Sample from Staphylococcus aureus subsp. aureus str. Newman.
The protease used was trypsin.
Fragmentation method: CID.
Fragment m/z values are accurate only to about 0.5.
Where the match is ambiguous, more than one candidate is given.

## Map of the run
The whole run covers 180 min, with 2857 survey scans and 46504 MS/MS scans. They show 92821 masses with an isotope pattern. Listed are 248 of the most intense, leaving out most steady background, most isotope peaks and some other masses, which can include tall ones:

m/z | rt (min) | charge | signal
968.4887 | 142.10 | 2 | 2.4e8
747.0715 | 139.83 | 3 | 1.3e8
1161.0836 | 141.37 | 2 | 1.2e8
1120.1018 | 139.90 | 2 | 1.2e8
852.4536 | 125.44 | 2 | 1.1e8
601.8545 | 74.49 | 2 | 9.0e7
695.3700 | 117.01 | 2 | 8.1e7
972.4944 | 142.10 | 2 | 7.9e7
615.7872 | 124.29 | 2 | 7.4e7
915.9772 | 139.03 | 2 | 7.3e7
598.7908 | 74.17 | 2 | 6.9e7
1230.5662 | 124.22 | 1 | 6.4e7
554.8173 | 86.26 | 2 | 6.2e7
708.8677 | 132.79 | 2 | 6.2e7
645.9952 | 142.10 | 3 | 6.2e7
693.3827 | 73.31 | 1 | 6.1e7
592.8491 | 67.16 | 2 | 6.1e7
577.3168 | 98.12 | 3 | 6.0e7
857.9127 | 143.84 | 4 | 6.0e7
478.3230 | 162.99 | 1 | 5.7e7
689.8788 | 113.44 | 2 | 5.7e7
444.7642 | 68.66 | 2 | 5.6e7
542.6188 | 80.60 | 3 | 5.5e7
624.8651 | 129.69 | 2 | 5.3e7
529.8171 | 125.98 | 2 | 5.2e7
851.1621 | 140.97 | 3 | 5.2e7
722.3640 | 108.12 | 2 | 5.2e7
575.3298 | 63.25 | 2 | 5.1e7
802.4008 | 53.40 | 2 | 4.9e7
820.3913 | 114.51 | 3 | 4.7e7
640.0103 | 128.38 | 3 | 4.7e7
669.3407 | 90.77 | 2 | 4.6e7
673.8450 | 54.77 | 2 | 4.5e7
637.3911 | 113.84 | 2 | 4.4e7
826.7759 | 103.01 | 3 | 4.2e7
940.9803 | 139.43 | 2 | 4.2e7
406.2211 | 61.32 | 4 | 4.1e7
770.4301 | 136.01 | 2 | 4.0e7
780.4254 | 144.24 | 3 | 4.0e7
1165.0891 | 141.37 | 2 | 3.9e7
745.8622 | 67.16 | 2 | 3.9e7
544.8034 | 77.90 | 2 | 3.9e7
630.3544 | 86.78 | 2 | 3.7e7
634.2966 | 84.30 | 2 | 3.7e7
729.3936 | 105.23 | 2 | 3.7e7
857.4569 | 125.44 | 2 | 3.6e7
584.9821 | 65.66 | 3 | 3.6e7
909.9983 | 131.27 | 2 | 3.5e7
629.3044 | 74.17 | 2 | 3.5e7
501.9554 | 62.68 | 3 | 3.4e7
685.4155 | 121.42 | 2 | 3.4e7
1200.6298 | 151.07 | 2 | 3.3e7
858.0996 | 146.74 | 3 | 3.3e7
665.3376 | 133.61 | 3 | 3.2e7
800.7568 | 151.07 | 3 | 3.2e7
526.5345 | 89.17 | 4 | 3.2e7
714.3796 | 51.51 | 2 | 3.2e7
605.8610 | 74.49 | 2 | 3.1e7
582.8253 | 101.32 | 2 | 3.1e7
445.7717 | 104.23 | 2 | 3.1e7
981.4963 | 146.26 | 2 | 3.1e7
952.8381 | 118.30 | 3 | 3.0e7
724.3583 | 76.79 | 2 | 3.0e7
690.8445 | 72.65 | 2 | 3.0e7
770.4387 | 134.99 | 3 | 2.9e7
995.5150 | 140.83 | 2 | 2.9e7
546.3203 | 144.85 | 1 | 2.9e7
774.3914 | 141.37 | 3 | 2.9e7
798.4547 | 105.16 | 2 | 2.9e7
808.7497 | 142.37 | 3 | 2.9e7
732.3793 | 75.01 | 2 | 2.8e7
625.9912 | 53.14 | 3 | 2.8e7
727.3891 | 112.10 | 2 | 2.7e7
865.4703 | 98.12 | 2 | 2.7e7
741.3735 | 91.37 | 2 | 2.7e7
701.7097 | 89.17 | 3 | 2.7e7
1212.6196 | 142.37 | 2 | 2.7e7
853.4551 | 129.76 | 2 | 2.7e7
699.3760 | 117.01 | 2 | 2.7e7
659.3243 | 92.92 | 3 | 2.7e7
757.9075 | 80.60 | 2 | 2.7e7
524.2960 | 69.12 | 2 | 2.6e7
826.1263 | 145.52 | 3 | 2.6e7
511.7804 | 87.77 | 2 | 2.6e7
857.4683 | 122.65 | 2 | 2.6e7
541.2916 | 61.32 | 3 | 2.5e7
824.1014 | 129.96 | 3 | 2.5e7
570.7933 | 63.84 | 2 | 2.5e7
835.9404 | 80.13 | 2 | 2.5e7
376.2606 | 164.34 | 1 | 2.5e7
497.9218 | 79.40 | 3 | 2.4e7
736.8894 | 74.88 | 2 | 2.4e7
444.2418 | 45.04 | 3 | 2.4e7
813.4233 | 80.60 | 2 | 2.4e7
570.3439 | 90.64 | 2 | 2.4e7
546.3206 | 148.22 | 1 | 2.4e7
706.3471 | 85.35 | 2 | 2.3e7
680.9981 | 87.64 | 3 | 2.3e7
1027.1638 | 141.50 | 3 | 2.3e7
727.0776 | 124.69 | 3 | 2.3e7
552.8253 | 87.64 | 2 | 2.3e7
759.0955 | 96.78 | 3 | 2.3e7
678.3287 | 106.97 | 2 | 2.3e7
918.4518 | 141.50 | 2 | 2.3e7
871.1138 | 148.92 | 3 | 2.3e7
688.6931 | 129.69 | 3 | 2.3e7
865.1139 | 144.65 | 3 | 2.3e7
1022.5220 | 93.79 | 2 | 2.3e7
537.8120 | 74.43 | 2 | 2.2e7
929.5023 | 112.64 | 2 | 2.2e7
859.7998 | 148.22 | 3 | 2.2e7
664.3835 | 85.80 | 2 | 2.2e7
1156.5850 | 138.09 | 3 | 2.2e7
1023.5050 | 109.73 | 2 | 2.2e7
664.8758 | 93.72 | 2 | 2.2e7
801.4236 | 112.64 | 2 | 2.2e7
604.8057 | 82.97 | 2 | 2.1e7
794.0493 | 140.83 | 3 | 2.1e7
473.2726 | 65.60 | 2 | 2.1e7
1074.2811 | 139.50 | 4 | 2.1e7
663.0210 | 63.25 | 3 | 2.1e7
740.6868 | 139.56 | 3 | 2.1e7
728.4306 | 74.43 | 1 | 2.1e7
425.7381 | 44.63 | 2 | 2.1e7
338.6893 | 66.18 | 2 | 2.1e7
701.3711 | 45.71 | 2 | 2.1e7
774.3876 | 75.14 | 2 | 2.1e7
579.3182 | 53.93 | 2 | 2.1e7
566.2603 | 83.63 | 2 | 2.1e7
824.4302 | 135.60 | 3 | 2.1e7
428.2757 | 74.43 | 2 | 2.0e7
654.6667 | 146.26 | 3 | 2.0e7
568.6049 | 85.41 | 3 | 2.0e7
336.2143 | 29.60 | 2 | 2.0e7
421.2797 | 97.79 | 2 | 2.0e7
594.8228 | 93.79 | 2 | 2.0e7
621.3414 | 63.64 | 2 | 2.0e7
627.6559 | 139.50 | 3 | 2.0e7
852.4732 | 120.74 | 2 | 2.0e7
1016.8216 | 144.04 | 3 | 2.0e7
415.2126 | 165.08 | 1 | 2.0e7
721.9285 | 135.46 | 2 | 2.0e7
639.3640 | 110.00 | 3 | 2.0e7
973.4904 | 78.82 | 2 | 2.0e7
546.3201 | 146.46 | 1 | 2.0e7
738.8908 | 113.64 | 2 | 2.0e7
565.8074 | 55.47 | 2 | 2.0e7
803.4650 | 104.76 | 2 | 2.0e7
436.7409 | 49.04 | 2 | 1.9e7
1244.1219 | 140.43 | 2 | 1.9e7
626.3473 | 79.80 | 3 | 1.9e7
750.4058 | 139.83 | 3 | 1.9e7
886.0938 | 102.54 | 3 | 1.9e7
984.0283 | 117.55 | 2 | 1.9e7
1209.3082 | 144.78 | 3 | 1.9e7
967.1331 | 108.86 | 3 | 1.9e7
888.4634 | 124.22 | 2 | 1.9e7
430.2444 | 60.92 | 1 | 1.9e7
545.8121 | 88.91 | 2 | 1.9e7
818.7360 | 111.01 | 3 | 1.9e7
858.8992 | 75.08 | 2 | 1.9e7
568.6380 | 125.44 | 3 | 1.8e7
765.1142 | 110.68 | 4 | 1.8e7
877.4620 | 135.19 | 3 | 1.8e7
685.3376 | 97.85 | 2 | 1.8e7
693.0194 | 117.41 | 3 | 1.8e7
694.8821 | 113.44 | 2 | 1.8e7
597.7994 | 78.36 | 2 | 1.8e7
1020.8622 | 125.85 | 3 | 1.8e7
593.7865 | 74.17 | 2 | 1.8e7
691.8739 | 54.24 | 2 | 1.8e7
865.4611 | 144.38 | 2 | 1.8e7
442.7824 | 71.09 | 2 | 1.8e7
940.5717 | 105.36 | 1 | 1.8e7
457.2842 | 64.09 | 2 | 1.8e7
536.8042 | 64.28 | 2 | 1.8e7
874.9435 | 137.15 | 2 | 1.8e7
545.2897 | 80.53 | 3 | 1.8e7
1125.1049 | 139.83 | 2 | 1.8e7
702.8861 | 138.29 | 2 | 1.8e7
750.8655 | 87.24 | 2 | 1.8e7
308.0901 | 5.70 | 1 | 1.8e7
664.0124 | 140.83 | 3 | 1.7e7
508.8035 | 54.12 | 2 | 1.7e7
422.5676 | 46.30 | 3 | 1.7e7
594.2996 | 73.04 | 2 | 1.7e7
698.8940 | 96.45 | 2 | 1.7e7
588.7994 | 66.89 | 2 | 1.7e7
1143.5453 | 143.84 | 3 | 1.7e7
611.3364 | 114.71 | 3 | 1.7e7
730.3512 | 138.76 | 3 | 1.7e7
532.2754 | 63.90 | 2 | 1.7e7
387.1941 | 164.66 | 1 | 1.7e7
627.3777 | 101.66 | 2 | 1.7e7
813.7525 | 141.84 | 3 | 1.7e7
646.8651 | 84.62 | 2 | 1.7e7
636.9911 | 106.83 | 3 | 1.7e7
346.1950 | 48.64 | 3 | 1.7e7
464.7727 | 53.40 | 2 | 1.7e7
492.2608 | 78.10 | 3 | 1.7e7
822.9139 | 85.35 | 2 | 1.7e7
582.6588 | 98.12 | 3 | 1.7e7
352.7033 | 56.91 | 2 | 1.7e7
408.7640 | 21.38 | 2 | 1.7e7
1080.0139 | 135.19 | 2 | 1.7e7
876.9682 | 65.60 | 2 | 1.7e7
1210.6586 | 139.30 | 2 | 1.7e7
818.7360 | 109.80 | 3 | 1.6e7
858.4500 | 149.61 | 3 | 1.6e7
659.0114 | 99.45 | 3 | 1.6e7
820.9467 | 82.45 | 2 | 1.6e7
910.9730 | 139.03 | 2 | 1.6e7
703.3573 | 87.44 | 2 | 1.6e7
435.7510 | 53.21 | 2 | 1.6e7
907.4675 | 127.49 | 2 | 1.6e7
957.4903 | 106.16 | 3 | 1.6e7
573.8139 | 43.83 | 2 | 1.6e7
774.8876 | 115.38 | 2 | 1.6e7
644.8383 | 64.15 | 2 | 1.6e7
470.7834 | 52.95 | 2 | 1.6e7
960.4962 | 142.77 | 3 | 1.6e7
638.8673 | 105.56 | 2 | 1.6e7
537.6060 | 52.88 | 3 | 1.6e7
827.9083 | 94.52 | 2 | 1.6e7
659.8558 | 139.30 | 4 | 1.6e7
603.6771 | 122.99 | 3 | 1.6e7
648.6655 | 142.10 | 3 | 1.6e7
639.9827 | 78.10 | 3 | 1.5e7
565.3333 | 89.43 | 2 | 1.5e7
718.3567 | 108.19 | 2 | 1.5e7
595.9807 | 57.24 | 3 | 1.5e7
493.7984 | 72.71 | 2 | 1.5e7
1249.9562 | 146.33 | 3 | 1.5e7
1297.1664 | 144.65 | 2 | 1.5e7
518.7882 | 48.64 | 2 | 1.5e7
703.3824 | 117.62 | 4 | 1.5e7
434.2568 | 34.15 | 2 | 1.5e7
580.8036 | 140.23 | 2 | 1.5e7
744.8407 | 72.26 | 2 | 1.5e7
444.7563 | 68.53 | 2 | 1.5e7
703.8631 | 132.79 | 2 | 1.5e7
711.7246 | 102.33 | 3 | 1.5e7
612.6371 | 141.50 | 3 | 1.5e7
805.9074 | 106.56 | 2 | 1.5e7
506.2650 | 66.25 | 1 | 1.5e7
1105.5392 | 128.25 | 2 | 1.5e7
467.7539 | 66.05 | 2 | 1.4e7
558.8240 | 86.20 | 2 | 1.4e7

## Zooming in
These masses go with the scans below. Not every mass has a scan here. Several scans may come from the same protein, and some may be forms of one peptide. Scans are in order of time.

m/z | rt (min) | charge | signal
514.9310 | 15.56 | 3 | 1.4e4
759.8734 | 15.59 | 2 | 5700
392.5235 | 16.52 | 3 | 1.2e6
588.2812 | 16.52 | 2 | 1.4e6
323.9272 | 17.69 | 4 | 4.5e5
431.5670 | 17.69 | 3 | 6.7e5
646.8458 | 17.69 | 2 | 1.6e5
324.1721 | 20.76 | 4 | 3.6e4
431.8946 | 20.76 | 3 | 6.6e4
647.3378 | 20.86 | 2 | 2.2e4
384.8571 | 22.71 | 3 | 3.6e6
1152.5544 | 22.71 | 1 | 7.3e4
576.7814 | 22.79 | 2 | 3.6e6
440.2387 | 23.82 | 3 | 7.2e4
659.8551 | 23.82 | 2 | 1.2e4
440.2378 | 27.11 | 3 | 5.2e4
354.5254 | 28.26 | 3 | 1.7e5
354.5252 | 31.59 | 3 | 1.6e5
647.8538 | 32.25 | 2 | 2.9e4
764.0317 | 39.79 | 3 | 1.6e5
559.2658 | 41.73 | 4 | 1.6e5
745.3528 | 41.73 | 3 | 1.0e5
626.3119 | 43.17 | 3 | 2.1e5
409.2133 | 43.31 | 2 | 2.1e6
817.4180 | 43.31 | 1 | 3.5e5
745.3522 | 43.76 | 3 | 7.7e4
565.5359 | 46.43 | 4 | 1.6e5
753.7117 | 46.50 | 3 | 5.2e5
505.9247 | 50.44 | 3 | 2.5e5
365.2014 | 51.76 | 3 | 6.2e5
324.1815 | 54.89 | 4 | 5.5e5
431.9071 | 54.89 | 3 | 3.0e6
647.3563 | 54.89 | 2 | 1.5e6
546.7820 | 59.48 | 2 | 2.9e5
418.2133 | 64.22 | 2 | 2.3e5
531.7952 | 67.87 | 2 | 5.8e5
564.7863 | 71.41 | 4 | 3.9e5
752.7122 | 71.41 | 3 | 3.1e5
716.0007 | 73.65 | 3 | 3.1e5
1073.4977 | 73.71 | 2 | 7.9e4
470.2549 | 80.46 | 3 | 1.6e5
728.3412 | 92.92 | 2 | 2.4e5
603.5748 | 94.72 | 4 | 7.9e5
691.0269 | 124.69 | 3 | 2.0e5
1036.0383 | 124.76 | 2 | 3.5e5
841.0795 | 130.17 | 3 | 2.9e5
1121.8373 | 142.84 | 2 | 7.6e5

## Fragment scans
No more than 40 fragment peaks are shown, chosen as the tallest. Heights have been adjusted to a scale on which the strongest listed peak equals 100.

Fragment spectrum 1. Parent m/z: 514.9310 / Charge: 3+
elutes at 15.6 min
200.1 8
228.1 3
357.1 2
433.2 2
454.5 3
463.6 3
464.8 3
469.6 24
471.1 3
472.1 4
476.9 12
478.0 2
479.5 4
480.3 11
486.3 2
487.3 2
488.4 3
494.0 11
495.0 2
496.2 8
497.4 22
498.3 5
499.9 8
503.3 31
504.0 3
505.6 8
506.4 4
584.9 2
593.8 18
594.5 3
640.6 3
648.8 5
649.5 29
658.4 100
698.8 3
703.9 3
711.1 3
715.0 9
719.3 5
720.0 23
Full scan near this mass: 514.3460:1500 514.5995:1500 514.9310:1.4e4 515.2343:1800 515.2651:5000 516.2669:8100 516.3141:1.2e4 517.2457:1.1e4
What it could be:
1. NLENEGK(+8.01)EDK(+8.01)ASGK(+8.01): likely, 75%
From: UPF0337 protein SAV0840 (SAV0840, Q99VG5), if the peptide is right
Peaks accounted for: 593.8 -> y11^2+, 658.4 -> y12^2+, 715.0 -> y13^2+, 476.9 -> y13^3+, 228.1 -> b2, 357.1 -> b3, 471.1 -> b4, 488.4 -> y5-H2O, 649.5 -> y12-H2O^2+, 200.1 -> a2

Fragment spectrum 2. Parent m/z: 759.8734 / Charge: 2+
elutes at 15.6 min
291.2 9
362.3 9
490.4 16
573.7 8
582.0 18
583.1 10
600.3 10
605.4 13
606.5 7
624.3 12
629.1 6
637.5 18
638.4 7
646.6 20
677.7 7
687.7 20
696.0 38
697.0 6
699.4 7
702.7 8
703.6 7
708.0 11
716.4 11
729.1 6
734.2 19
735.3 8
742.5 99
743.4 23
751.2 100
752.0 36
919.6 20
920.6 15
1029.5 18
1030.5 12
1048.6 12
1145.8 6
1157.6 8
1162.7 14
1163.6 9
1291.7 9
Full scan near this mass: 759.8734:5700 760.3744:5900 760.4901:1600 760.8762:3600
What it could be:
1. NLENEGKEDKASGK: confident, 99%
From: UPF0337 protein SAV0840 (SAV0840, Q99VG5)
Peaks accounted for: 291.2 -> y3, 362.3 -> y4, 490.4 -> y5, 605.4 -> y6, 734.2 -> y7, 919.6 -> y9, 1048.6 -> y10, 1162.7 -> y11, 582.0 -> y11^2+, 1291.7 -> y12, 646.6 -> y12^2+, 600.3 -> b5, 1029.5 -> b9, 1157.6 -> b10, 716.4 -> y7-H2O, 1145.8 -> y11-NH3, 637.5 -> y12-H2O^2+, 629.1 -> a6, 751.2 -> p-H2O^2+, 735.3 -> y7 13C, 920.6 -> y9 13C, 1030.5 -> b9 13C, 1163.6 -> y11 13C

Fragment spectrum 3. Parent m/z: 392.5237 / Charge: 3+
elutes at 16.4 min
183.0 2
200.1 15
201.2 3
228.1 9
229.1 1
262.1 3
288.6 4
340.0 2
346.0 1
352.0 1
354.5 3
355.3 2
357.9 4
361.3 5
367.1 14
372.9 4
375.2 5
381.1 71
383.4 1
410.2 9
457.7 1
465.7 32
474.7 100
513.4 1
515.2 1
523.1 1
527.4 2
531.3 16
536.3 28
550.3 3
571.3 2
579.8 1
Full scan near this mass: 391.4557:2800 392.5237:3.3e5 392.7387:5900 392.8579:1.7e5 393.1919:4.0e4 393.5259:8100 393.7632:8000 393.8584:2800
Compared with scan 2, this peptide measures about 343.18 Da lighter. Moved by the same mass, divided by the ion's charge: scan 2's y6 to 262.1 (y2 here), y11^2+ to 410.2 (y7^2+ here), y12^2+ to 474.7 (y8^2+ here).
What it could be:
1. NLENEGKEDK: confident, 99%
From: UPF0337 protein SAV0840 (SAV0840, Q99VG5)
Peaks accounted for: 262.1 -> y2, 288.6 -> y5^2+, 410.2 -> y7^2+, 474.7 -> y8^2+, 531.3 -> y9^2+, 228.1 -> b2, 465.7 -> y8-H2O^2+, 200.1 -> a2

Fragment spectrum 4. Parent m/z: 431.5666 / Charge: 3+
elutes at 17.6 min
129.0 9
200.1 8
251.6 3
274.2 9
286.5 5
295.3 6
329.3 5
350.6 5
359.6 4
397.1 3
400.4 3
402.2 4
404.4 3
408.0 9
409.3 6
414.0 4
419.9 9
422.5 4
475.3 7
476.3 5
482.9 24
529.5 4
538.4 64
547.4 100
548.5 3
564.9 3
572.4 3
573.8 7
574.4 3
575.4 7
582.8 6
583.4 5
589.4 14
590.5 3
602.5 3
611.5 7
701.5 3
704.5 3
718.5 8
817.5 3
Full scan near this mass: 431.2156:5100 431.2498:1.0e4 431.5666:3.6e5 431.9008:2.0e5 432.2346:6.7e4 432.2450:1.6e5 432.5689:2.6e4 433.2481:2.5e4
What it could be:
1. AKEFVENAKEK: confident, 99%
From: UPF0337 protein SAV0840 (SAV0840, Q99VG5)
Peaks accounted for: 404.4 -> y3, 475.3 -> y4, 589.4 -> y5, 295.3 -> y5^2+, 718.5 -> y6, 817.5 -> y7, 409.3 -> y7^2+, 482.9 -> y8^2+, 547.4 -> y9^2+, 611.5 -> y10^2+, 408.0 -> y10^3+, 200.1 -> b2, 329.3 -> b3, 575.4 -> b5, 704.5 -> b6, 573.8 -> b10^2+, 572.4 -> y5-NH3, 538.4 -> y9-H2O^2+, 590.5 -> y5 13C

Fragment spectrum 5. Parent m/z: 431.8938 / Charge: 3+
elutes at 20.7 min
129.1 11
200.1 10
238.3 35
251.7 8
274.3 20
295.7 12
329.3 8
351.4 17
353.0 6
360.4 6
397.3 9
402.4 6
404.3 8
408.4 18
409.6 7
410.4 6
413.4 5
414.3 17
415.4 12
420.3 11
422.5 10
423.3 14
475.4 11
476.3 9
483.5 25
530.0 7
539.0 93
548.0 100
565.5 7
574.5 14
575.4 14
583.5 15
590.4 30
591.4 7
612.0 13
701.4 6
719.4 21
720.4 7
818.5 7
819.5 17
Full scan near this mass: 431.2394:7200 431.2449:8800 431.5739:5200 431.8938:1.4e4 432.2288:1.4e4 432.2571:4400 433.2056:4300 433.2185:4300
Relative to scan 4, the neutral mass is about 0.98 Da heavier. Shared peaks include that scan's b2, b3, b5, y3, y4, y5^2+ and y10^3+.
What it could be:
1. AKEFVEN(+0.98)AKEK: confident, 99%
From: UPF0337 protein SAV0840 (SAV0840, Q99VG5)
Peaks accounted for: 404.3 -> y3, 475.4 -> y4, 238.3 -> y4^2+, 590.4 -> y5, 295.7 -> y5^2+, 719.4 -> y6, 360.4 -> y6^2+, 818.5 -> y7, 483.5 -> y8^2+, 548.0 -> y9^2+, 612.0 -> y10^2+, 408.4 -> y10^3+, 200.1 -> b2, 329.3 -> b3, 575.4 -> b5, 353.0 -> b6^2+, 819.5 -> b7, 574.5 -> b10^2+, 701.4 -> y6-H2O, 351.4 -> y6-H2O^2+, 539.0 -> y9-H2O^2+, 565.5 -> b10-H2O^2+, 591.4 -> y5 13C, 720.4 -> y6 13C

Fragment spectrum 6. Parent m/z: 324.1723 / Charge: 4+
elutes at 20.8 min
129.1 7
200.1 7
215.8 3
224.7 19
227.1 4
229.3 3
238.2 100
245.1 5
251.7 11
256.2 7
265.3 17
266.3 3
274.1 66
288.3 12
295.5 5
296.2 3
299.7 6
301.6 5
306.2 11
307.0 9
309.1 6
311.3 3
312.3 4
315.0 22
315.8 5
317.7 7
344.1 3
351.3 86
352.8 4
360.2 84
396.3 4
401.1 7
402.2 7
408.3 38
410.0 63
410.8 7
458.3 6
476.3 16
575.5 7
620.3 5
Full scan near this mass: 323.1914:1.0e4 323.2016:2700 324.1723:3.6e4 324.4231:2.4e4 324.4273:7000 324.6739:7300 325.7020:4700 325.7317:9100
The same neutral mass as scan 5, in a different charge state and at about the same time. The peaks in common include that scan's b2, b5, b6^2+, y4^2+, y6^2+ and y10^3+.
What it could be:
1. AKEFVEN(+0.98)AKEK: confident, 98%
From: UPF0337 protein SAV0840 (SAV0840, Q99VG5)
Peaks accounted for: 238.2 -> y4^2+, 360.2 -> y6^2+, 410.0 -> y7^2+, 408.3 -> y10^3+, 200.1 -> b2, 476.3 -> b4, 575.5 -> b5, 288.3 -> b5^2+, 352.8 -> b6^2+, 129.1 -> y1-H2O

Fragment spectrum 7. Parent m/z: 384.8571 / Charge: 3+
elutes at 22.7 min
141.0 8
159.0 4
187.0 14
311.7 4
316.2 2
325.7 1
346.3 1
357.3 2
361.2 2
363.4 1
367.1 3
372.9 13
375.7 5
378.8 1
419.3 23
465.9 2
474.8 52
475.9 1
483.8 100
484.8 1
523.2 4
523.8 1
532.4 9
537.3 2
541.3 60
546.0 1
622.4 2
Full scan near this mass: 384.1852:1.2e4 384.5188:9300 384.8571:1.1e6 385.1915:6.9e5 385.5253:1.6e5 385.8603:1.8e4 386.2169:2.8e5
What it could be:
1. ADESKFEQAK: confident, 99%
From: UPF0337 protein SAV0840 (SAV0840, Q99VG5)
Peaks accounted for: 622.4 -> y5, 311.7 -> y5^2+, 375.7 -> y6^2+, 419.3 -> y7^2+, 483.8 -> y8^2+, 541.3 -> y9^2+, 187.0 -> b2, 532.4 -> y9-H2O^2+, 474.8 -> y8-H2O^2+ or y4

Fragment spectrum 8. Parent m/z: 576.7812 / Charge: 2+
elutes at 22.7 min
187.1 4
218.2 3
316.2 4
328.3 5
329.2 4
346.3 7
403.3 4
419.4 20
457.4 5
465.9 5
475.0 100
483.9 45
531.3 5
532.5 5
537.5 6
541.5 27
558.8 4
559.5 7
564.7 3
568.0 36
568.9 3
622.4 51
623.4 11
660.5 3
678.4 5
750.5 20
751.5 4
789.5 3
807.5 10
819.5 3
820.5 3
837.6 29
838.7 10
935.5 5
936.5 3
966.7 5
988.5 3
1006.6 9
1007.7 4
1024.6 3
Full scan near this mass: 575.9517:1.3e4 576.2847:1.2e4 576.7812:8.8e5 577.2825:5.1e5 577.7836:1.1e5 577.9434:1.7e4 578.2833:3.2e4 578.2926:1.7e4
The same neutral mass as scan 7, at another charge and at about the same time. The peaks in common include that scan's b2, y5, y7^2+, y8^2+ and y9^2+.
What it could be:
1. ADESKFEQAK: confident, 99%
From: UPF0337 protein SAV0840 (SAV0840, Q99VG5)
Peaks accounted for: 218.2 -> y2, 346.3 -> y3, 622.4 -> y5, 750.5 -> y6, 837.6 -> y7, 419.4 -> y7^2+, 966.7 -> y8, 483.9 -> y8^2+, 541.5 -> y9^2+, 187.1 -> b2, 316.2 -> b3, 403.3 -> b4, 531.3 -> b5, 678.4 -> b6, 807.5 -> b7, 935.5 -> b8, 1006.6 -> b9, 328.3 -> y3-H2O, 457.4 -> y4-H2O, 819.5 -> y7-H2O, 475.0 -> y8-H2O^2+, 660.5 -> b6-H2O, 789.5 -> b7-H2O, 988.5 -> b9-H2O, 568.0 -> p-H2O^2+, 623.4 -> y5 13C, 751.5 -> y6 13C, 838.7 -> y7 13C, 936.5 -> b8 13C, 1007.7 -> b9 13C

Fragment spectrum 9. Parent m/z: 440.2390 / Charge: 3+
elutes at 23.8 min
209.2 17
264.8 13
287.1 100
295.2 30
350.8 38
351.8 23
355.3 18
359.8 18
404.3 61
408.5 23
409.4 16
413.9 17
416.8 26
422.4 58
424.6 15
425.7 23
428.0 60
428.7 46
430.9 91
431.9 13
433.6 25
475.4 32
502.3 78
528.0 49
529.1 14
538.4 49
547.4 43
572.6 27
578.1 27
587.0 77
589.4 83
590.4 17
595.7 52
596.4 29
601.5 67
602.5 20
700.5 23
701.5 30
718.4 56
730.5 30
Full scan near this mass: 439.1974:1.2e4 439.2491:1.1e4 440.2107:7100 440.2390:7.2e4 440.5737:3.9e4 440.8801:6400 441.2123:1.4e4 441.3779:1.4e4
Relative to scan 4, the neutral mass is about 26.02 Da heavier. Recurring here: scan 4's y3, y4, y5, y5^2+, y6 and y9^2+. Moved by the same mass, divided by the ion's charge: scan 4's b3 to 355.3, b5 to 601.5, b6 to 730.5, b10^2+ to 587.0.
What it could be:
1. (+26.02)-AKEFVENAKEK: probable, 85%
From: UPF0337 protein SAV0840 (SAV0840, Q99VG5)
Peaks accounted for: 404.3 -> y3, 475.4 -> y4, 589.4 -> y5, 295.2 -> y5^2+, 718.4 -> y6, 359.8 -> y6^2+, 547.4 -> y9^2+, 355.3 -> b3, 502.3 -> b4, 601.5 -> b5, 730.5 -> b6, 587.0 -> b10^2+, 209.2 -> b2-NH3, 413.9 -> b7-H2O^2+, 578.1 -> b10-H2O^2+, 590.4 -> y5 13C, 602.5 -> b5 13C

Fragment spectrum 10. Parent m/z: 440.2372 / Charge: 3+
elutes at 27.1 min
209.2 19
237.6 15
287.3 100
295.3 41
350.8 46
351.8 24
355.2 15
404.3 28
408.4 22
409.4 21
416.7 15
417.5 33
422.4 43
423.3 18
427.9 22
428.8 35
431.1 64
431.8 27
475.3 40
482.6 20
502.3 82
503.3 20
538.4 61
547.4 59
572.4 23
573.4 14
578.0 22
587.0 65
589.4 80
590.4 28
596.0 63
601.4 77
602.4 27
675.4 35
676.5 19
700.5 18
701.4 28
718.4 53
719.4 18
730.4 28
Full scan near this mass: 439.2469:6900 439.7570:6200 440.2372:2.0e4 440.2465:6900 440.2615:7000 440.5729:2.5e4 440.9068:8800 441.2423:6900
The same precursor as scan 9, but 3 min later. The peaks in common include scan 9's b6, b10^2+, y3, y4, y5, y5^2+, y6 and y9^2+.
What it could be:
1. (+26.02)-AKEFVENAKEK: probable, 85%
From: UPF0337 protein SAV0840 (SAV0840, Q99VG5)
Peaks accounted for: 404.3 -> y3, 475.3 -> y4, 589.4 -> y5, 295.3 -> y5^2+, 718.4 -> y6, 547.4 -> y9^2+, 355.2 -> b3, 502.3 -> b4, 601.4 -> b5, 730.4 -> b6, 587.0 -> b10^2+, 701.4 -> y6-NH3, 209.2 -> b2-NH3, 578.0 -> b10-H2O^2+, 503.3 -> b4 13C, 590.4 -> y5 13C, 602.4 -> b5 13C, 719.4 -> y6 13C

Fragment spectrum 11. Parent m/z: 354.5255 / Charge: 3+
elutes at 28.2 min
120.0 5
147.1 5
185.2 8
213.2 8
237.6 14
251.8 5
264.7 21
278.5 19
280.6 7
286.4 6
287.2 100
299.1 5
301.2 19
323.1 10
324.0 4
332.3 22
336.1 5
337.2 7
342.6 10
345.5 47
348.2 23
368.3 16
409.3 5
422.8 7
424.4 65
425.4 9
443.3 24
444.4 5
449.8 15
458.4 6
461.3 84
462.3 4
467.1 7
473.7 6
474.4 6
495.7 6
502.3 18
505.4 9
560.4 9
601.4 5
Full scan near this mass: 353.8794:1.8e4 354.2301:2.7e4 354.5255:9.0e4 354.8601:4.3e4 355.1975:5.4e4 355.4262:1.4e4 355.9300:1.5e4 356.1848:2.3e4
Against scan 10, the neutral mass is about 257.14 Da lighter. The peaks in common include that scan's b4 and b5. Moved by the same mass, divided by the ion's charge: that scan's b10^2+ to 458.4 (b8^2+ here), y3 to 147.1 (y1 here), y5 to 332.3 (y3 here), y6 to 461.3 (y4 here).
What it could be:
1. (+26.02)-AKEFVENAK: possible, 60%
From: UPF0337 protein SAV0840 (SAV0840, Q99VG5), if the peptide is right
Peaks accounted for: 147.1 -> y1, 332.3 -> y3, 461.3 -> y4, 560.4 -> y5, 280.6 -> y5^2+, 502.3 -> b4, 251.8 -> b4^2+, 601.4 -> b5, 301.2 -> b5^2+, 422.8 -> b7^2+, 458.4 -> b8^2+, 345.5 -> y6-H2O^2+, 337.2 -> b3-H2O, 120.0 -> immonium F, 462.3 -> y4 13C

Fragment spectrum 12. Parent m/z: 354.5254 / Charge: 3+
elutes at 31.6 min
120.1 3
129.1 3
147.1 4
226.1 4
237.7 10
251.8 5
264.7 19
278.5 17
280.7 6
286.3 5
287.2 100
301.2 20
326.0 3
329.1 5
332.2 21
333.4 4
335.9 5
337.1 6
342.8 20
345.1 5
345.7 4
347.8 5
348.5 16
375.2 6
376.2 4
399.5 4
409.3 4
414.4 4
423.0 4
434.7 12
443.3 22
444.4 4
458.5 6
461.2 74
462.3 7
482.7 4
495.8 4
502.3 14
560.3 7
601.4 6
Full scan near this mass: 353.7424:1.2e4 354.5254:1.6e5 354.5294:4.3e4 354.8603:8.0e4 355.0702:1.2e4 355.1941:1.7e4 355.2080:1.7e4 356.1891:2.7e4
Relative to scan 10, this peptide measures about 257.14 Da lighter. The peaks in common include scan 10's b4 and b5. Moved by the same mass, divided by the ion's charge: scan 10's b10^2+ to 458.5 (b8^2+ here), y3 to 147.1 (y1 here), y5 to 332.2 (y3 here), y6 to 461.2 (y4 here).
What it could be:
1. (+26.02)-AKEFVENAK: likely, 80%
From: UPF0337 protein SAV0840 (SAV0840, Q99VG5), if the peptide is right
Peaks accounted for: 147.1 -> y1, 332.2 -> y3, 461.2 -> y4, 560.3 -> y5, 280.7 -> y5^2+, 226.1 -> b2, 502.3 -> b4, 251.8 -> b4^2+, 601.4 -> b5, 301.2 -> b5^2+, 458.5 -> b8^2+, 129.1 -> y1-H2O, 443.3 -> y4-H2O, 348.5 -> p-H2O^3+, 120.1 -> immonium F, 444.4 -> y4-H2O 13C, 462.3 -> y4 13C

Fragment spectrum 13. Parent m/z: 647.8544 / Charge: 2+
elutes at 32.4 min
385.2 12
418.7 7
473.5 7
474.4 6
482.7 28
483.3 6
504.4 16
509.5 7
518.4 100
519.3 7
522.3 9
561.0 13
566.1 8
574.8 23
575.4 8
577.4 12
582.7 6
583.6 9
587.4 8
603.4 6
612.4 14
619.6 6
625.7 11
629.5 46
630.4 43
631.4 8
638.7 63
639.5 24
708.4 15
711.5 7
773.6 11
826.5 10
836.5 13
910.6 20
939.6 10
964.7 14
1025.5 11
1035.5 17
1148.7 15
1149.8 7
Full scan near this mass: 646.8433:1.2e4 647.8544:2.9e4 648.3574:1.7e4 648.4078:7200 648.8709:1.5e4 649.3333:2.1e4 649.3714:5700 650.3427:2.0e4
What it could be:
1. IRDHWQQALK: confident, 99%
From: YhaN AAA domain-containing protein (NWMN_1735, A0A0H3K8Z9)
Peaks accounted for: 587.4 -> y5, 773.6 -> y6, 910.6 -> y7, 1025.5 -> y8, 385.2 -> b3, 522.3 -> b4, 708.4 -> b5, 836.5 -> b6, 418.7 -> b6^2+, 964.7 -> b7, 1035.5 -> b8, 518.4 -> b8^2+, 1148.7 -> b9, 504.4 -> b4-H2O, 638.7 -> p-H2O^2+, 1149.8 -> b9 13C

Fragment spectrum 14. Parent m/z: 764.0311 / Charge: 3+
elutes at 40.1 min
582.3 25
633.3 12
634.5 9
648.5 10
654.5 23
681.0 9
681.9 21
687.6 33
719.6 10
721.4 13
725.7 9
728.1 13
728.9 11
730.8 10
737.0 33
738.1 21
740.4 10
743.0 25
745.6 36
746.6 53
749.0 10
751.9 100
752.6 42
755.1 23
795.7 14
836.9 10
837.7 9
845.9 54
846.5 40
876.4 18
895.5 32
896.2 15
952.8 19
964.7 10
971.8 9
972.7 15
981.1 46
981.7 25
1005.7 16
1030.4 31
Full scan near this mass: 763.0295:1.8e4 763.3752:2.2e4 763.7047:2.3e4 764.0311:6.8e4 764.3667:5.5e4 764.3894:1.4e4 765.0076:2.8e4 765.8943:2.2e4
What it could be:
1. ETVGNVTDNKNLENEGK(+57.02)EDK: unlikely, 30%
2. ETVGNVTDNKNLENEGKED(+57.02)K: unlikely, 20%
3. ETVGNVTDNKNLENEGKE(+57.02)DK: unlikely, 15%
These differ only in where the modification sits.
From: UPF0337 protein SAV0840 (SAV0840, Q99VG5), if the peptide is right
Fragments explained for the first candidate: 633.3 -> y5, 876.4 -> y7, 681.0 -> y11^2+, 795.7 -> y13^2+, 845.9 -> y14^2+, 895.5 -> y15^2+, 952.8 -> y16^2+, 981.1 -> y17^2+, 1030.4 -> y18^2+, 687.6 -> y18^3+, 582.3 -> b6-H2O

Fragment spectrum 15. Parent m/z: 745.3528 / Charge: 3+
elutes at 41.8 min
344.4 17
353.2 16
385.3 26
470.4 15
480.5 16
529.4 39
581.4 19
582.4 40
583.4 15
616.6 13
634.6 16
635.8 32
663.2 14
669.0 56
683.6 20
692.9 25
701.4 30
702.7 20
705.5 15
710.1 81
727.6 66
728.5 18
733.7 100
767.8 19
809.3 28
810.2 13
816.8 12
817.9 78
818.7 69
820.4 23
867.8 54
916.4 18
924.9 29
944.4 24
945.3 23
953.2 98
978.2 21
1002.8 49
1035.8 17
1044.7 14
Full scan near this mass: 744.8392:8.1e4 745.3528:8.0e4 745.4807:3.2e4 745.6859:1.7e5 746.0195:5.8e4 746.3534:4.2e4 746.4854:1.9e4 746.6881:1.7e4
What it could be:
1. ETVGNVTDNKNLEN(+0.98)EGKEDK: probable, 85%
2. ETVGNVTDNKN(+0.98)LENEGKEDK: unlikely, 5%
These differ only in where the modification sits.
From: UPF0337 protein SAV0840 (SAV0840, Q99VG5)
Fragments explained for the first candidate: 705.5 -> y6, 353.2 -> y6^2+, 820.4 -> y7, 710.1 -> y12^2+, 767.8 -> y13^2+, 817.9 -> y14^2+, 867.8 -> y15^2+, 924.9 -> y16^2+, 953.2 -> y17^2+, 635.8 -> y17^3+, 1002.8 -> y18^2+, 669.0 -> y18^3+, 702.7 -> y19^3+, 701.4 -> b7, 582.4 -> b6-H2O, 634.6 -> b12-H2O^2+, 978.2 -> b18-H2O^2+, 583.4 -> b6-H2O 13C

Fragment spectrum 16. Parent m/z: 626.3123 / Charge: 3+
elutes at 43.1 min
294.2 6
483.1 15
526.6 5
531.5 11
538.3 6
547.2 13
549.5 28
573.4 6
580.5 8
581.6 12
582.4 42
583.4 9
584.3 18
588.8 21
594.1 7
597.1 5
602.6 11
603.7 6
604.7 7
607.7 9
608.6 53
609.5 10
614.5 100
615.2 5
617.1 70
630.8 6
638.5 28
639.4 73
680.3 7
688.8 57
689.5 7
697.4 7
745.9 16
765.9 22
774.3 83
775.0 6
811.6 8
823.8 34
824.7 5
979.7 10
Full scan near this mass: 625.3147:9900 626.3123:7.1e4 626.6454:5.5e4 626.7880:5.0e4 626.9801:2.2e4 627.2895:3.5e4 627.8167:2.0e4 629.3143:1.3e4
Against scan 15, the neutral mass is about 357.12 Da lighter. Shifted by that mass, divided by the ion's charge: scan 15's y12^2+ to 531.5 (y9^2+ here), y13^2+ to 588.8 (y10^2+ here), y14^2+ to 639.4 (y11^2+ here), y15^2+ to 688.8 (y12^2+ here), y16^2+ to 745.9 (y13^2+ here).
What it could be:
1. ETVGNVTDNK(+8.01)NLENEGK(+8.01): confident, 99%
From: UPF0337 protein SAV0840 (SAV0840, Q99VG5)
Peaks accounted for: 584.3 -> y5, 697.4 -> y6, 811.6 -> y7, 531.5 -> y9^2+, 588.8 -> y10^2+, 639.4 -> y11^2+, 688.8 -> y12^2+, 745.9 -> y13^2+, 774.3 -> y14^2+, 823.8 -> y15^2+, 483.1 -> b5-H2O, 638.5 -> b12-H2O^2+, 765.9 -> y14-NH3^2+ or y14-H2O^2+

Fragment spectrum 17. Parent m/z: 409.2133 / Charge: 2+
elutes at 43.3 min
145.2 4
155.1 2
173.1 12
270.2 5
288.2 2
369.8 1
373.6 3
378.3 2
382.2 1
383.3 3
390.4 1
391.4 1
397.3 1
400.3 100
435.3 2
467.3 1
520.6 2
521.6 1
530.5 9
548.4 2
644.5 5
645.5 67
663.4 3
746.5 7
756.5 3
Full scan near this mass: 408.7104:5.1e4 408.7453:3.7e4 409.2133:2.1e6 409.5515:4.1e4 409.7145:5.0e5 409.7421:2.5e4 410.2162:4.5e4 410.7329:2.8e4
What it could be:
1. ATDFIDK(+8.01): confident, 99%
From: UPF0337 protein SAV0840 (SAV0840, Q99VG5)
Peaks accounted for: 383.3 -> y3, 530.5 -> y4, 645.5 -> y5, 746.5 -> y6, 173.1 -> b2, 288.2 -> b3, 663.4 -> b6, 145.2 -> a2, 400.3 -> p-H2O^2+

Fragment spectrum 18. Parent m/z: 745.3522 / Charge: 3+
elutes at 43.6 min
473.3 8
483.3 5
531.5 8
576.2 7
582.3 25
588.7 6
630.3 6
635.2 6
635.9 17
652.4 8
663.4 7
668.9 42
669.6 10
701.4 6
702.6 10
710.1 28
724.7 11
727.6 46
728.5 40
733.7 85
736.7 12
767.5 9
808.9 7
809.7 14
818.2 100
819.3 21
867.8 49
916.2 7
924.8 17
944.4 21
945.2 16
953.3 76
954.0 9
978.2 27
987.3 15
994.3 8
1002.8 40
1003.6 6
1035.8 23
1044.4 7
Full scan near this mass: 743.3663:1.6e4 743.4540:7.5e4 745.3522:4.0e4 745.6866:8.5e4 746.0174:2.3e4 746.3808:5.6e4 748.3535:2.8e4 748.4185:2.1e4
Same precursor as scan 15, but 2 min later. A modification may sit on another residue here, which would move the fragments between the two sites. Shared peaks include that scan's y14^2+, y15^2+, y16^2+, y17^2+, y17^3+, y18^2+, y18^3+ and y19^3+.
What it could be:
1. ETVGNVTDN(+0.98)KNLENEGKEDK: possible, 55%
2. ETVGNVTDNKN(+0.98)LENEGKEDK: possible, 40%
These differ only in where the modification sits.
From: UPF0337 protein SAV0840 (SAV0840, Q99VG5)
Fragments explained for the first candidate: 576.2 -> y5, 531.5 -> y9^2+, 588.7 -> y10^2+, 652.4 -> y11^2+, 710.1 -> y12^2+, 767.5 -> y13^2+, 818.2 -> y14^2+, 867.8 -> y15^2+, 924.8 -> y16^2+, 953.3 -> y17^2+, 635.9 -> y17^3+, 1002.8 -> y18^2+, 668.9 -> y18^3+, 702.6 -> y19^3+, 701.4 -> b7, 987.3 -> b18^2+, 808.9 -> y14-H2O^2+, 483.3 -> b5-H2O, 582.3 -> b6-H2O, 978.2 -> b18-H2O^2+, 1035.8 -> b19-H2O^2+, 473.3 -> a5

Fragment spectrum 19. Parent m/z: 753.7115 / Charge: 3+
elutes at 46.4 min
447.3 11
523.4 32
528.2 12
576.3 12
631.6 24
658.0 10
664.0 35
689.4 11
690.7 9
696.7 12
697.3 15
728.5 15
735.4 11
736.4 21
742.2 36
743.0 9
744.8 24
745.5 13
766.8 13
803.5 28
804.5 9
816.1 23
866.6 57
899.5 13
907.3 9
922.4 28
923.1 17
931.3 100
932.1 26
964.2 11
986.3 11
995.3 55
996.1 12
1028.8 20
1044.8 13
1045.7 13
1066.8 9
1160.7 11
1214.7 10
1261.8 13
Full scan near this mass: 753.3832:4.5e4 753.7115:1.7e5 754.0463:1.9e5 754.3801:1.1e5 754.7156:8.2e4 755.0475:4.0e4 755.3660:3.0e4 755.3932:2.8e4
What it could be:
1. GNVKETVGNVTDNKNLENEGK: confident, 99%
From: UPF0337 protein SAV0840 (SAV0840, Q99VG5)
Peaks accounted for: 447.3 -> y4, 576.3 -> y5, 689.4 -> y6, 803.5 -> y7, 1045.7 -> y9, 523.4 -> y9^2+, 1160.7 -> y10, 1261.8 -> y11, 631.6 -> y11^2+, 766.8 -> y14^2+, 816.1 -> y15^2+, 866.6 -> y16^2+, 931.3 -> y17^2+, 995.3 -> y18^2+, 664.0 -> y18^3+, 1044.8 -> y19^2+, 528.2 -> b5, 728.5 -> b7, 899.5 -> b9, 1214.7 -> b12, 907.3 -> b17^2+, 964.2 -> b18^2+, 1028.8 -> b19^2+, 986.3 -> y18-H2O^2+, 804.5 -> y7 13C

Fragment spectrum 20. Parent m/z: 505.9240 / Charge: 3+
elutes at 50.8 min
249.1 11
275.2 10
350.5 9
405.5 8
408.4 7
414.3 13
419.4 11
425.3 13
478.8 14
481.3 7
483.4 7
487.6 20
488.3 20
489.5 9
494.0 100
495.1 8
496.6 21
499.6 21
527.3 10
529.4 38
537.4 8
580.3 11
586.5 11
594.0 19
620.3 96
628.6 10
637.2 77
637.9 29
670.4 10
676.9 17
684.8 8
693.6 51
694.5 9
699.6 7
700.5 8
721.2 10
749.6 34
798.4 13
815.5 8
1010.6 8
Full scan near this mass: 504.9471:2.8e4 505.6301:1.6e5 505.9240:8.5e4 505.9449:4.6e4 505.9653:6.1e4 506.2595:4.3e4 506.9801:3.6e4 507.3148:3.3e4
What it could be: no peptide assigned

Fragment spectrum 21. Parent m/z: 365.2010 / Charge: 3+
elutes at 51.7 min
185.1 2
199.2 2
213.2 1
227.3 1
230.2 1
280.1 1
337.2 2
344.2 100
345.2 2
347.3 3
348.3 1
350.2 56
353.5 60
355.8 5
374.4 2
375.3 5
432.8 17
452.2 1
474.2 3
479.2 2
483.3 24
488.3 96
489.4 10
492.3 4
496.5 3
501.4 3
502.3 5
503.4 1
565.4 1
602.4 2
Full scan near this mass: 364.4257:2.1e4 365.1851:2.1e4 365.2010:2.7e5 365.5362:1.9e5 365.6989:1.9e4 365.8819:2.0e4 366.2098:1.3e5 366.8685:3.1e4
What it could be:
1. (+57.02)-ATDFIDKVK: unlikely, 35%
From: UPF0337 protein SAV0840 (SAV0840, Q99VG5), if the peptide is right
Peaks accounted for: 602.4 -> y5, 375.3 -> y6^2+, 432.8 -> y7^2+, 483.3 -> y8^2+, 492.3 -> b4

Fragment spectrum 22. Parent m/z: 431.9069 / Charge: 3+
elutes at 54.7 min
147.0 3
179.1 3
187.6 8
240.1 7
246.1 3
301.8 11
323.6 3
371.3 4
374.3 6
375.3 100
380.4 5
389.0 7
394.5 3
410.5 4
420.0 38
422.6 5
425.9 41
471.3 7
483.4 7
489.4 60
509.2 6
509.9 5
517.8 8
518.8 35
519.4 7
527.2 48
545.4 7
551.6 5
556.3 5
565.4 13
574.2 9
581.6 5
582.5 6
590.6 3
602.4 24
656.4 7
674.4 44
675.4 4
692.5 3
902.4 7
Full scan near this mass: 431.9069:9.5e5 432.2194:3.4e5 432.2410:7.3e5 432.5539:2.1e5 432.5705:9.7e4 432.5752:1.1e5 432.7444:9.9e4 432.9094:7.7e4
What it could be:
1. EKATDFIDKVK: confident, 99%
From: UPF0337 protein SAV0840 (SAV0840, Q99VG5)
Peaks accounted for: 147.0 -> y1, 246.1 -> y2, 374.3 -> y3, 489.4 -> y4, 602.4 -> y5, 301.8 -> y5^2+, 375.3 -> y6^2+, 483.4 -> y8^2+, 518.8 -> y9^2+, 545.4 -> b5, 692.5 -> b6, 471.3 -> y4-H2O, 240.1 -> b2-H2O, 527.2 -> b5-H2O, 674.4 -> b6-H2O, 902.4 -> b8-H2O, 565.4 -> b10-H2O^2+, 574.2 -> b10^2+ or y10-H2O^2+, 425.9 -> p-H2O^3+

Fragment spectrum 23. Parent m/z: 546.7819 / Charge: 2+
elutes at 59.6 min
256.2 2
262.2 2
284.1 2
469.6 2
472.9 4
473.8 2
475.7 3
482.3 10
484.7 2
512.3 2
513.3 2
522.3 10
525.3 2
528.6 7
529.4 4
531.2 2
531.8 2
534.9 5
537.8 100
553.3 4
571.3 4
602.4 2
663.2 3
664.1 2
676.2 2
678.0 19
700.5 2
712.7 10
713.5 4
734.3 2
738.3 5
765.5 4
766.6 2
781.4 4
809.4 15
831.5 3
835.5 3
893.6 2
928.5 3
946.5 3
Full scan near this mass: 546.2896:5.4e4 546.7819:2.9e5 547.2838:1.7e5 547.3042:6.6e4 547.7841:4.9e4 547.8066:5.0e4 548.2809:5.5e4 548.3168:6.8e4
What it could be:
1. (+26.02)-EKATDFIDK: likely, 75%
From: UPF0337 protein SAV0840 (SAV0840, Q99VG5), if the peptide is right
Peaks accounted for: 262.2 -> y2, 522.3 -> y4, 738.3 -> y6, 809.4 -> y7, 284.1 -> b2, 571.3 -> b5, 831.5 -> b7, 946.5 -> b8, 553.3 -> b5-H2O, 700.5 -> b6-H2O, 928.5 -> b8-H2O, 256.2 -> a2, 537.8 -> p-H2O^2+

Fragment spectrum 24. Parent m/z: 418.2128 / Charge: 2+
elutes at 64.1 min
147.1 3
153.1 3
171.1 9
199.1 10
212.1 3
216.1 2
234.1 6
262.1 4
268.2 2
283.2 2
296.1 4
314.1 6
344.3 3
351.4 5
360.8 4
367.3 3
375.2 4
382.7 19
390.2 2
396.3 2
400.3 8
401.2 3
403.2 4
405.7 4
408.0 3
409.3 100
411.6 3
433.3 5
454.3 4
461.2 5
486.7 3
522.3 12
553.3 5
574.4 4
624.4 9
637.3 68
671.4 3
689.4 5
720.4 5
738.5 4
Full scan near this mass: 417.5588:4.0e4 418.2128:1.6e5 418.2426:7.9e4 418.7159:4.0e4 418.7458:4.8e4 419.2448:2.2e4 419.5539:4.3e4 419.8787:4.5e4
What it could be:
1. (+26.02)-ATDFIDK: likely, 80%
From: UPF0337 protein SAV0840 (SAV0840, Q99VG5), if the peptide is right
Peaks accounted for: 147.1 -> y1, 262.1 -> y2, 375.2 -> y3, 522.3 -> y4, 637.3 -> y5, 738.5 -> y6, 199.1 -> b2, 314.1 -> b3, 461.2 -> b4, 574.4 -> b5, 689.4 -> b6, 720.4 -> y6-H2O, 296.1 -> b3-H2O, 671.4 -> b6-H2O, 171.1 -> a2, 409.3 -> p-H2O^2+

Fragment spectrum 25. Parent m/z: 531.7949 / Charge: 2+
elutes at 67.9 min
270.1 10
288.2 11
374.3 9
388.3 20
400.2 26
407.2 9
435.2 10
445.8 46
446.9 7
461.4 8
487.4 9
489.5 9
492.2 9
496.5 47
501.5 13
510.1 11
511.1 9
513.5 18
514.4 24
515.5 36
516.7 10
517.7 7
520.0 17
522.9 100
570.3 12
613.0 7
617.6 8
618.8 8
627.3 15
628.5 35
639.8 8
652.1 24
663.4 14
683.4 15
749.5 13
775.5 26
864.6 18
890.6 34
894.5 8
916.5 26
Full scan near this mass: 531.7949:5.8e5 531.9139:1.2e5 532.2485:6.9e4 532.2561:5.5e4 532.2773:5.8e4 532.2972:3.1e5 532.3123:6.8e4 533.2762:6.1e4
What it could be: none found

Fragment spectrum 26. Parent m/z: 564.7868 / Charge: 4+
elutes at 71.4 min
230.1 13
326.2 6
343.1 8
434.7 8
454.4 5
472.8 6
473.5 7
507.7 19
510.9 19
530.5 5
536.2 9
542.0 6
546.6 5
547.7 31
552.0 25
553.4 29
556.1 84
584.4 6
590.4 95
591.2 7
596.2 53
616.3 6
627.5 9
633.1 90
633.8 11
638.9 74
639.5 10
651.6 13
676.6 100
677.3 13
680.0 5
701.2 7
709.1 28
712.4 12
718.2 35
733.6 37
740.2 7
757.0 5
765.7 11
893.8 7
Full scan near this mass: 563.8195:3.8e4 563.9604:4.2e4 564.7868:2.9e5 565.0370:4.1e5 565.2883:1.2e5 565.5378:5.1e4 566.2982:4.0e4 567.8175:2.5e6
What it could be:
1. DNLQQQLDANEQKIEEGKR: probable, 90%
From: Aminoacyltransferase FemA (femA, P0A0A5)
Peaks accounted for: 651.6 -> y11^2+, 434.7 -> y11^3+, 709.1 -> y12^2+, 765.7 -> y13^2+, 510.9 -> y13^3+, 553.4 -> y14^3+, 893.8 -> y15^2+, 596.2 -> y15^3+, 638.9 -> y16^3+, 676.6 -> y17^3+, 230.1 -> b2, 326.2 -> b3-NH3

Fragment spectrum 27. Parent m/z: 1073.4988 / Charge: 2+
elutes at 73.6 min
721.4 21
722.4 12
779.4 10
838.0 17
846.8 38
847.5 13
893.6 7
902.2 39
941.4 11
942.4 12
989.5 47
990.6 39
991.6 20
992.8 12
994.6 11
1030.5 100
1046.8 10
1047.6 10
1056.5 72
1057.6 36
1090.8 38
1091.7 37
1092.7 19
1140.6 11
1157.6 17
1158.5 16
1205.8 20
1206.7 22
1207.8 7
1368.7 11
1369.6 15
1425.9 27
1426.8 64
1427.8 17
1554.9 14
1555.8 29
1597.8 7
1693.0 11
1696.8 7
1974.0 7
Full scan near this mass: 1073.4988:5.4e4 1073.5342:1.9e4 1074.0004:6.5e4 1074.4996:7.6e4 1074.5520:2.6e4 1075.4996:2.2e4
What it could be:
1. YYQHEGYDTPENVVYIR: confident, 99%
From: Acetyltransferase, GNAT family protein (NWMN_2033, A0A0H3K9N4)
Peaks accounted for: 989.5 -> y8, 1090.8 -> y9, 1205.8 -> y10, 1368.7 -> y11, 1425.9 -> y12, 1554.9 -> y13, 846.8 -> y14^2+, 721.4 -> b5, 941.4 -> b7, 1056.5 -> b8, 1157.6 -> b9, 1140.6 -> b9-NH3, 722.4 -> b5 13C, 1057.6 -> b8 13C, 1158.5 -> b9 13C

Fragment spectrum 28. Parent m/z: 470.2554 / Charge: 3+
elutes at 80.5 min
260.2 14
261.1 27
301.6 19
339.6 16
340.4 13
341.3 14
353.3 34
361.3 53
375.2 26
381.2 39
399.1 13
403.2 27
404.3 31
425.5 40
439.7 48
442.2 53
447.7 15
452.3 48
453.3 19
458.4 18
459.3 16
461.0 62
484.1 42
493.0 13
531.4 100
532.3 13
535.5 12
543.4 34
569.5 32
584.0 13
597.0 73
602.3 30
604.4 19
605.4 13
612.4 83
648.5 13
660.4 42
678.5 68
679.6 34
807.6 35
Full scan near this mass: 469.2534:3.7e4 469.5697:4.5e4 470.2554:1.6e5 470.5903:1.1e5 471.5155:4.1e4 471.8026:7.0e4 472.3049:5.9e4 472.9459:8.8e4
What it could be:
1. AKELC(+57.02)FEGITLK: confident, 99%
From: Acetyltransferase, GNAT family protein (NWMN_2033, A0A0H3K9N4)
Peaks accounted for: 260.2 -> y2, 361.3 -> y3, 531.4 -> y5, 660.4 -> y6, 807.6 -> y7, 404.3 -> y7^2+, 484.1 -> y8^2+, 442.2 -> b4, 602.3 -> b5, 375.2 -> b6^2+, 439.7 -> b7^2+, 532.3 -> y5 13C

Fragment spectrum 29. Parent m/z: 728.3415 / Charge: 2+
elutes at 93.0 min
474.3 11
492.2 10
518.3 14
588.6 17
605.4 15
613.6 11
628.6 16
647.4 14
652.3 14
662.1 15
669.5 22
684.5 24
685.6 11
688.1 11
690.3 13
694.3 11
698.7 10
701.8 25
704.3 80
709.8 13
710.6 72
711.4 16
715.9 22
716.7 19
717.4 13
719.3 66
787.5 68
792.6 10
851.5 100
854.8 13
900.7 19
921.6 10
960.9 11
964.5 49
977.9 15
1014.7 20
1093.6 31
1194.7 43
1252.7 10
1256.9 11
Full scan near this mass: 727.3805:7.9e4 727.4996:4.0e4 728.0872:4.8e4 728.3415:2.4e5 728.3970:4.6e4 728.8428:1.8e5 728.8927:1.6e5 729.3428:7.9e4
What it could be:
1. NFTEIFGENEAGK: confident, 99%
From: YhaN AAA domain-containing protein (NWMN_1735, A0A0H3K8Z9)
Peaks accounted for: 518.3 -> y5, 647.4 -> y6, 704.3 -> y7, 851.5 -> y8, 964.5 -> y9, 1093.6 -> y10, 1194.7 -> y11, 492.2 -> b4, 605.4 -> b5, 1252.7 -> b11, 474.3 -> b4-H2O, 719.3 -> p-H2O^2+

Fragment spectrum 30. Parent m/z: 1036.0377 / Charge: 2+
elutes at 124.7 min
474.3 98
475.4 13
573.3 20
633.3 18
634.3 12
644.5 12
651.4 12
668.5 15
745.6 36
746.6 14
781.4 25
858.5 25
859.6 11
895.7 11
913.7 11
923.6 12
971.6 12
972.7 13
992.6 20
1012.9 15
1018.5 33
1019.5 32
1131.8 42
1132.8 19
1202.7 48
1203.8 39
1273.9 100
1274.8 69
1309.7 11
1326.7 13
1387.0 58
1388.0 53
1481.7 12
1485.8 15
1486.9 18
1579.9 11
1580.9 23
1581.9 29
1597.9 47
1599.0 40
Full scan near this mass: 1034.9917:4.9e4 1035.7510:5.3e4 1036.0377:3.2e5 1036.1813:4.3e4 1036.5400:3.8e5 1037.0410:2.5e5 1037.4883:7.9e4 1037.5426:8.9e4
What it could be:
1. NNNNEVIAAC(+57.02)LLTAVPVMK: confident, 99%
From: Aminoacyltransferase FemA (femA, P0A0A5)
Peaks accounted for: 474.3 -> y4, 573.3 -> y5, 644.5 -> y6, 745.6 -> y7, 858.5 -> y8, 971.6 -> y9, 1131.8 -> y10, 1202.7 -> y11, 1273.9 -> y12, 1387.0 -> y13, 1485.8 -> y14, 1326.7 -> b12, 1597.9 -> b15, 668.5 -> b6-NH3, 781.4 -> b7-NH3, 923.6 -> b9-NH3, 1309.7 -> b12-NH3, 1481.7 -> b14-NH3, 1579.9 -> b15-H2O, 1580.9 -> b15-NH3, 475.4 -> y4 13C, 746.6 -> y7 13C, 859.6 -> y8 13C, 1132.8 -> y10 13C, 1203.8 -> y11 13C, 1274.8 -> y12 13C, 1388.0 -> y13 13C, 1599.0 -> b15 13C

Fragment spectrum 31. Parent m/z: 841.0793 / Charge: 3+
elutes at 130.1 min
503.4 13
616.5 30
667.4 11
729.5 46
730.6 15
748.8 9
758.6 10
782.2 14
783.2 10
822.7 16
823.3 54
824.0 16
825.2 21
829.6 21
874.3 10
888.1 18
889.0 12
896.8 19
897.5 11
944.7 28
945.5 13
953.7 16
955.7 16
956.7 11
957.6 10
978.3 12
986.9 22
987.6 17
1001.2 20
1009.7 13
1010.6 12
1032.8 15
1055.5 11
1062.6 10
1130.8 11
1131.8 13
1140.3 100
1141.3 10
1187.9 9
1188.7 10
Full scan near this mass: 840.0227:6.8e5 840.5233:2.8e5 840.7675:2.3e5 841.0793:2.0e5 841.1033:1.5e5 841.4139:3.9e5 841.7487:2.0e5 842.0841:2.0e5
What it could be:
1. LETNYDHPFAFDNDLLIENLK: confident, 99%
From: Uridine kinase (udk, A6QHF2)
Peaks accounted for: 503.4 -> y4, 616.5 -> y5, 729.5 -> y6, 667.4 -> y11^2+, 825.2 -> y14^2+, 1032.8 -> y17^2+, 1140.3 -> y19^2+, 896.8 -> b15^2+, 953.7 -> b16^2+, 888.1 -> b15-H2O^2+, 944.7 -> b16-H2O^2+, 1001.2 -> b17-H2O^2+, 730.6 -> y6 13C

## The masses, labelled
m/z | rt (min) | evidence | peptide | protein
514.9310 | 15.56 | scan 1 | NLENEGK(+8.01)EDK(+8.01)ASGK(+8.01) (uncertain) | SAV0840, if the peptide is right
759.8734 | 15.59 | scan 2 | NLENEGKEDKASGK | SAV0840
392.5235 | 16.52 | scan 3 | NLENEGKEDK | SAV0840
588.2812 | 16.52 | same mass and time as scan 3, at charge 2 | NLENEGKEDK | SAV0840
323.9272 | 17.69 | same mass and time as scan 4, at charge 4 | AKEFVENAKEK | SAV0840
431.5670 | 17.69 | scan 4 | AKEFVENAKEK | SAV0840
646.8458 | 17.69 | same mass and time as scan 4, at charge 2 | AKEFVENAKEK | SAV0840
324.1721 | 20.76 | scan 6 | AKEFVEN(+0.98)AKEK | SAV0840
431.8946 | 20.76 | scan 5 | AKEFVEN(+0.98)AKEK | SAV0840
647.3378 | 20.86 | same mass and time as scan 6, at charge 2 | AKEFVEN(+0.98)AKEK | SAV0840
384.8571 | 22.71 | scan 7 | ADESKFEQAK | SAV0840
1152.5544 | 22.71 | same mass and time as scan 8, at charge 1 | ADESKFEQAK | SAV0840
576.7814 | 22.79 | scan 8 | ADESKFEQAK | SAV0840
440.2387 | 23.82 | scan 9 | (+26.02)-AKEFVENAKEK | SAV0840
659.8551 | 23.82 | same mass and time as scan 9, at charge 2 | (+26.02)-AKEFVENAKEK | SAV0840
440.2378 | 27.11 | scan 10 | (+26.02)-AKEFVENAKEK | SAV0840
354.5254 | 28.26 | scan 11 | (+26.02)-AKEFVENAK (uncertain) | SAV0840, if the peptide is right
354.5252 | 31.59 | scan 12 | (+26.02)-AKEFVENAK (uncertain) | SAV0840, if the peptide is right
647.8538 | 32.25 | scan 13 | IRDHWQQALK | YhaN AAA domain-containing protein (A0A0H3K8Z9)
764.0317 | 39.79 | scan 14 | ETVGNVTDNKNLENEGK(+57.02)EDK (only a guess) | SAV0840, if the peptide is right
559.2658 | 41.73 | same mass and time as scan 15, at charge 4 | ETVGNVTDNKNLEN(+0.98)EGKEDK (site uncertain) | SAV0840
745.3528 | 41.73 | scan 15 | ETVGNVTDNKNLEN(+0.98)EGKEDK (site uncertain) | SAV0840
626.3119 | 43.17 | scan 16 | ETVGNVTDNK(+8.01)NLENEGK(+8.01) | SAV0840
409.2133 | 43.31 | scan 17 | ATDFIDK(+8.01) | SAV0840
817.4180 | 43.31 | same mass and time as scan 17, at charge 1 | ATDFIDK(+8.01) | SAV0840
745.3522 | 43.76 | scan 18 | ETVGNVTDN(+0.98)KNLENEGKEDK (site uncertain) | SAV0840
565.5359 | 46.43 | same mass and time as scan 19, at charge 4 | GNVKETVGNVTDNKNLENEGK | SAV0840
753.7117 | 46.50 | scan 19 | GNVKETVGNVTDNKNLENEGK | SAV0840
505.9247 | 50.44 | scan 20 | unknown | -
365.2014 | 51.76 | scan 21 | (+57.02)-ATDFIDKVK (only a guess) | SAV0840, if the peptide is right
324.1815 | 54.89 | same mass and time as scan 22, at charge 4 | EKATDFIDKVK | SAV0840
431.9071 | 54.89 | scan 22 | EKATDFIDKVK | SAV0840
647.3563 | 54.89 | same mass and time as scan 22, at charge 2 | EKATDFIDKVK | SAV0840
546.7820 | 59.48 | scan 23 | (+26.02)-EKATDFIDK (uncertain) | SAV0840, if the peptide is right
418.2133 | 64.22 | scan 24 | (+26.02)-ATDFIDK (uncertain) | SAV0840, if the peptide is right
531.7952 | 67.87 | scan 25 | unknown | -
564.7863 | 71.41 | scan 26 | DNLQQQLDANEQKIEEGKR | femA
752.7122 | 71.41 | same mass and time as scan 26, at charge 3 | DNLQQQLDANEQKIEEGKR | femA
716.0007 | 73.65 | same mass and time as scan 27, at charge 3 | YYQHEGYDTPENVVYIR | Acetyltransferase, GNAT family protein (A0A0H3K9N4)
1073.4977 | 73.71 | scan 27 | YYQHEGYDTPENVVYIR | Acetyltransferase, GNAT family protein (A0A0H3K9N4)
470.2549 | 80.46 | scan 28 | AKELC(+57.02)FEGITLK | Acetyltransferase, GNAT family protein (A0A0H3K9N4)
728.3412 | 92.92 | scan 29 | NFTEIFGENEAGK | YhaN AAA domain-containing protein (A0A0H3K8Z9)
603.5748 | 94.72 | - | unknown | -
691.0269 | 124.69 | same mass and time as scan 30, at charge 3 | NNNNEVIAAC(+57.02)LLTAVPVMK | femA
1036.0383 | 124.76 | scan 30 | NNNNEVIAAC(+57.02)LLTAVPVMK | femA
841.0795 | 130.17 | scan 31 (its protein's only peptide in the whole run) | LETNYDHPFAFDNDLLIENLK | udk (rests on one peptide)
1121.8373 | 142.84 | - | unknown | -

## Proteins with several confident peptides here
- Scans 2, 3, 4, 5, 6, 7, 8, 9, 10, 15, 16, 17, 18, 19 and 22: 9 peptides of UPF0337 protein SAV0840 (SAV0840, Q99VG5). These scans cover residues 2-59 of its 64 residues. Scans 1, 11, 12, 14, 21, 23 and 24 may belong here too.
- Scans 13 and 29: 2 peptides of YhaN AAA domain-containing protein (NWMN_1735, A0A0H3K8Z9). These scans cover residues 24-36 and 547-556 of its 978 residues.
- Scans 26 and 30: 2 peptides of Aminoacyltransferase FemA (femA, P0A0A5). These scans cover residues 47-65 and 284-302 of its 420 residues.
- Scans 27 and 28: 2 peptides of Acetyltransferase, GNAT family protein (NWMN_2033, A0A0H3K9N4). These scans cover residues 2-13 and 73-89 of its 286 residues.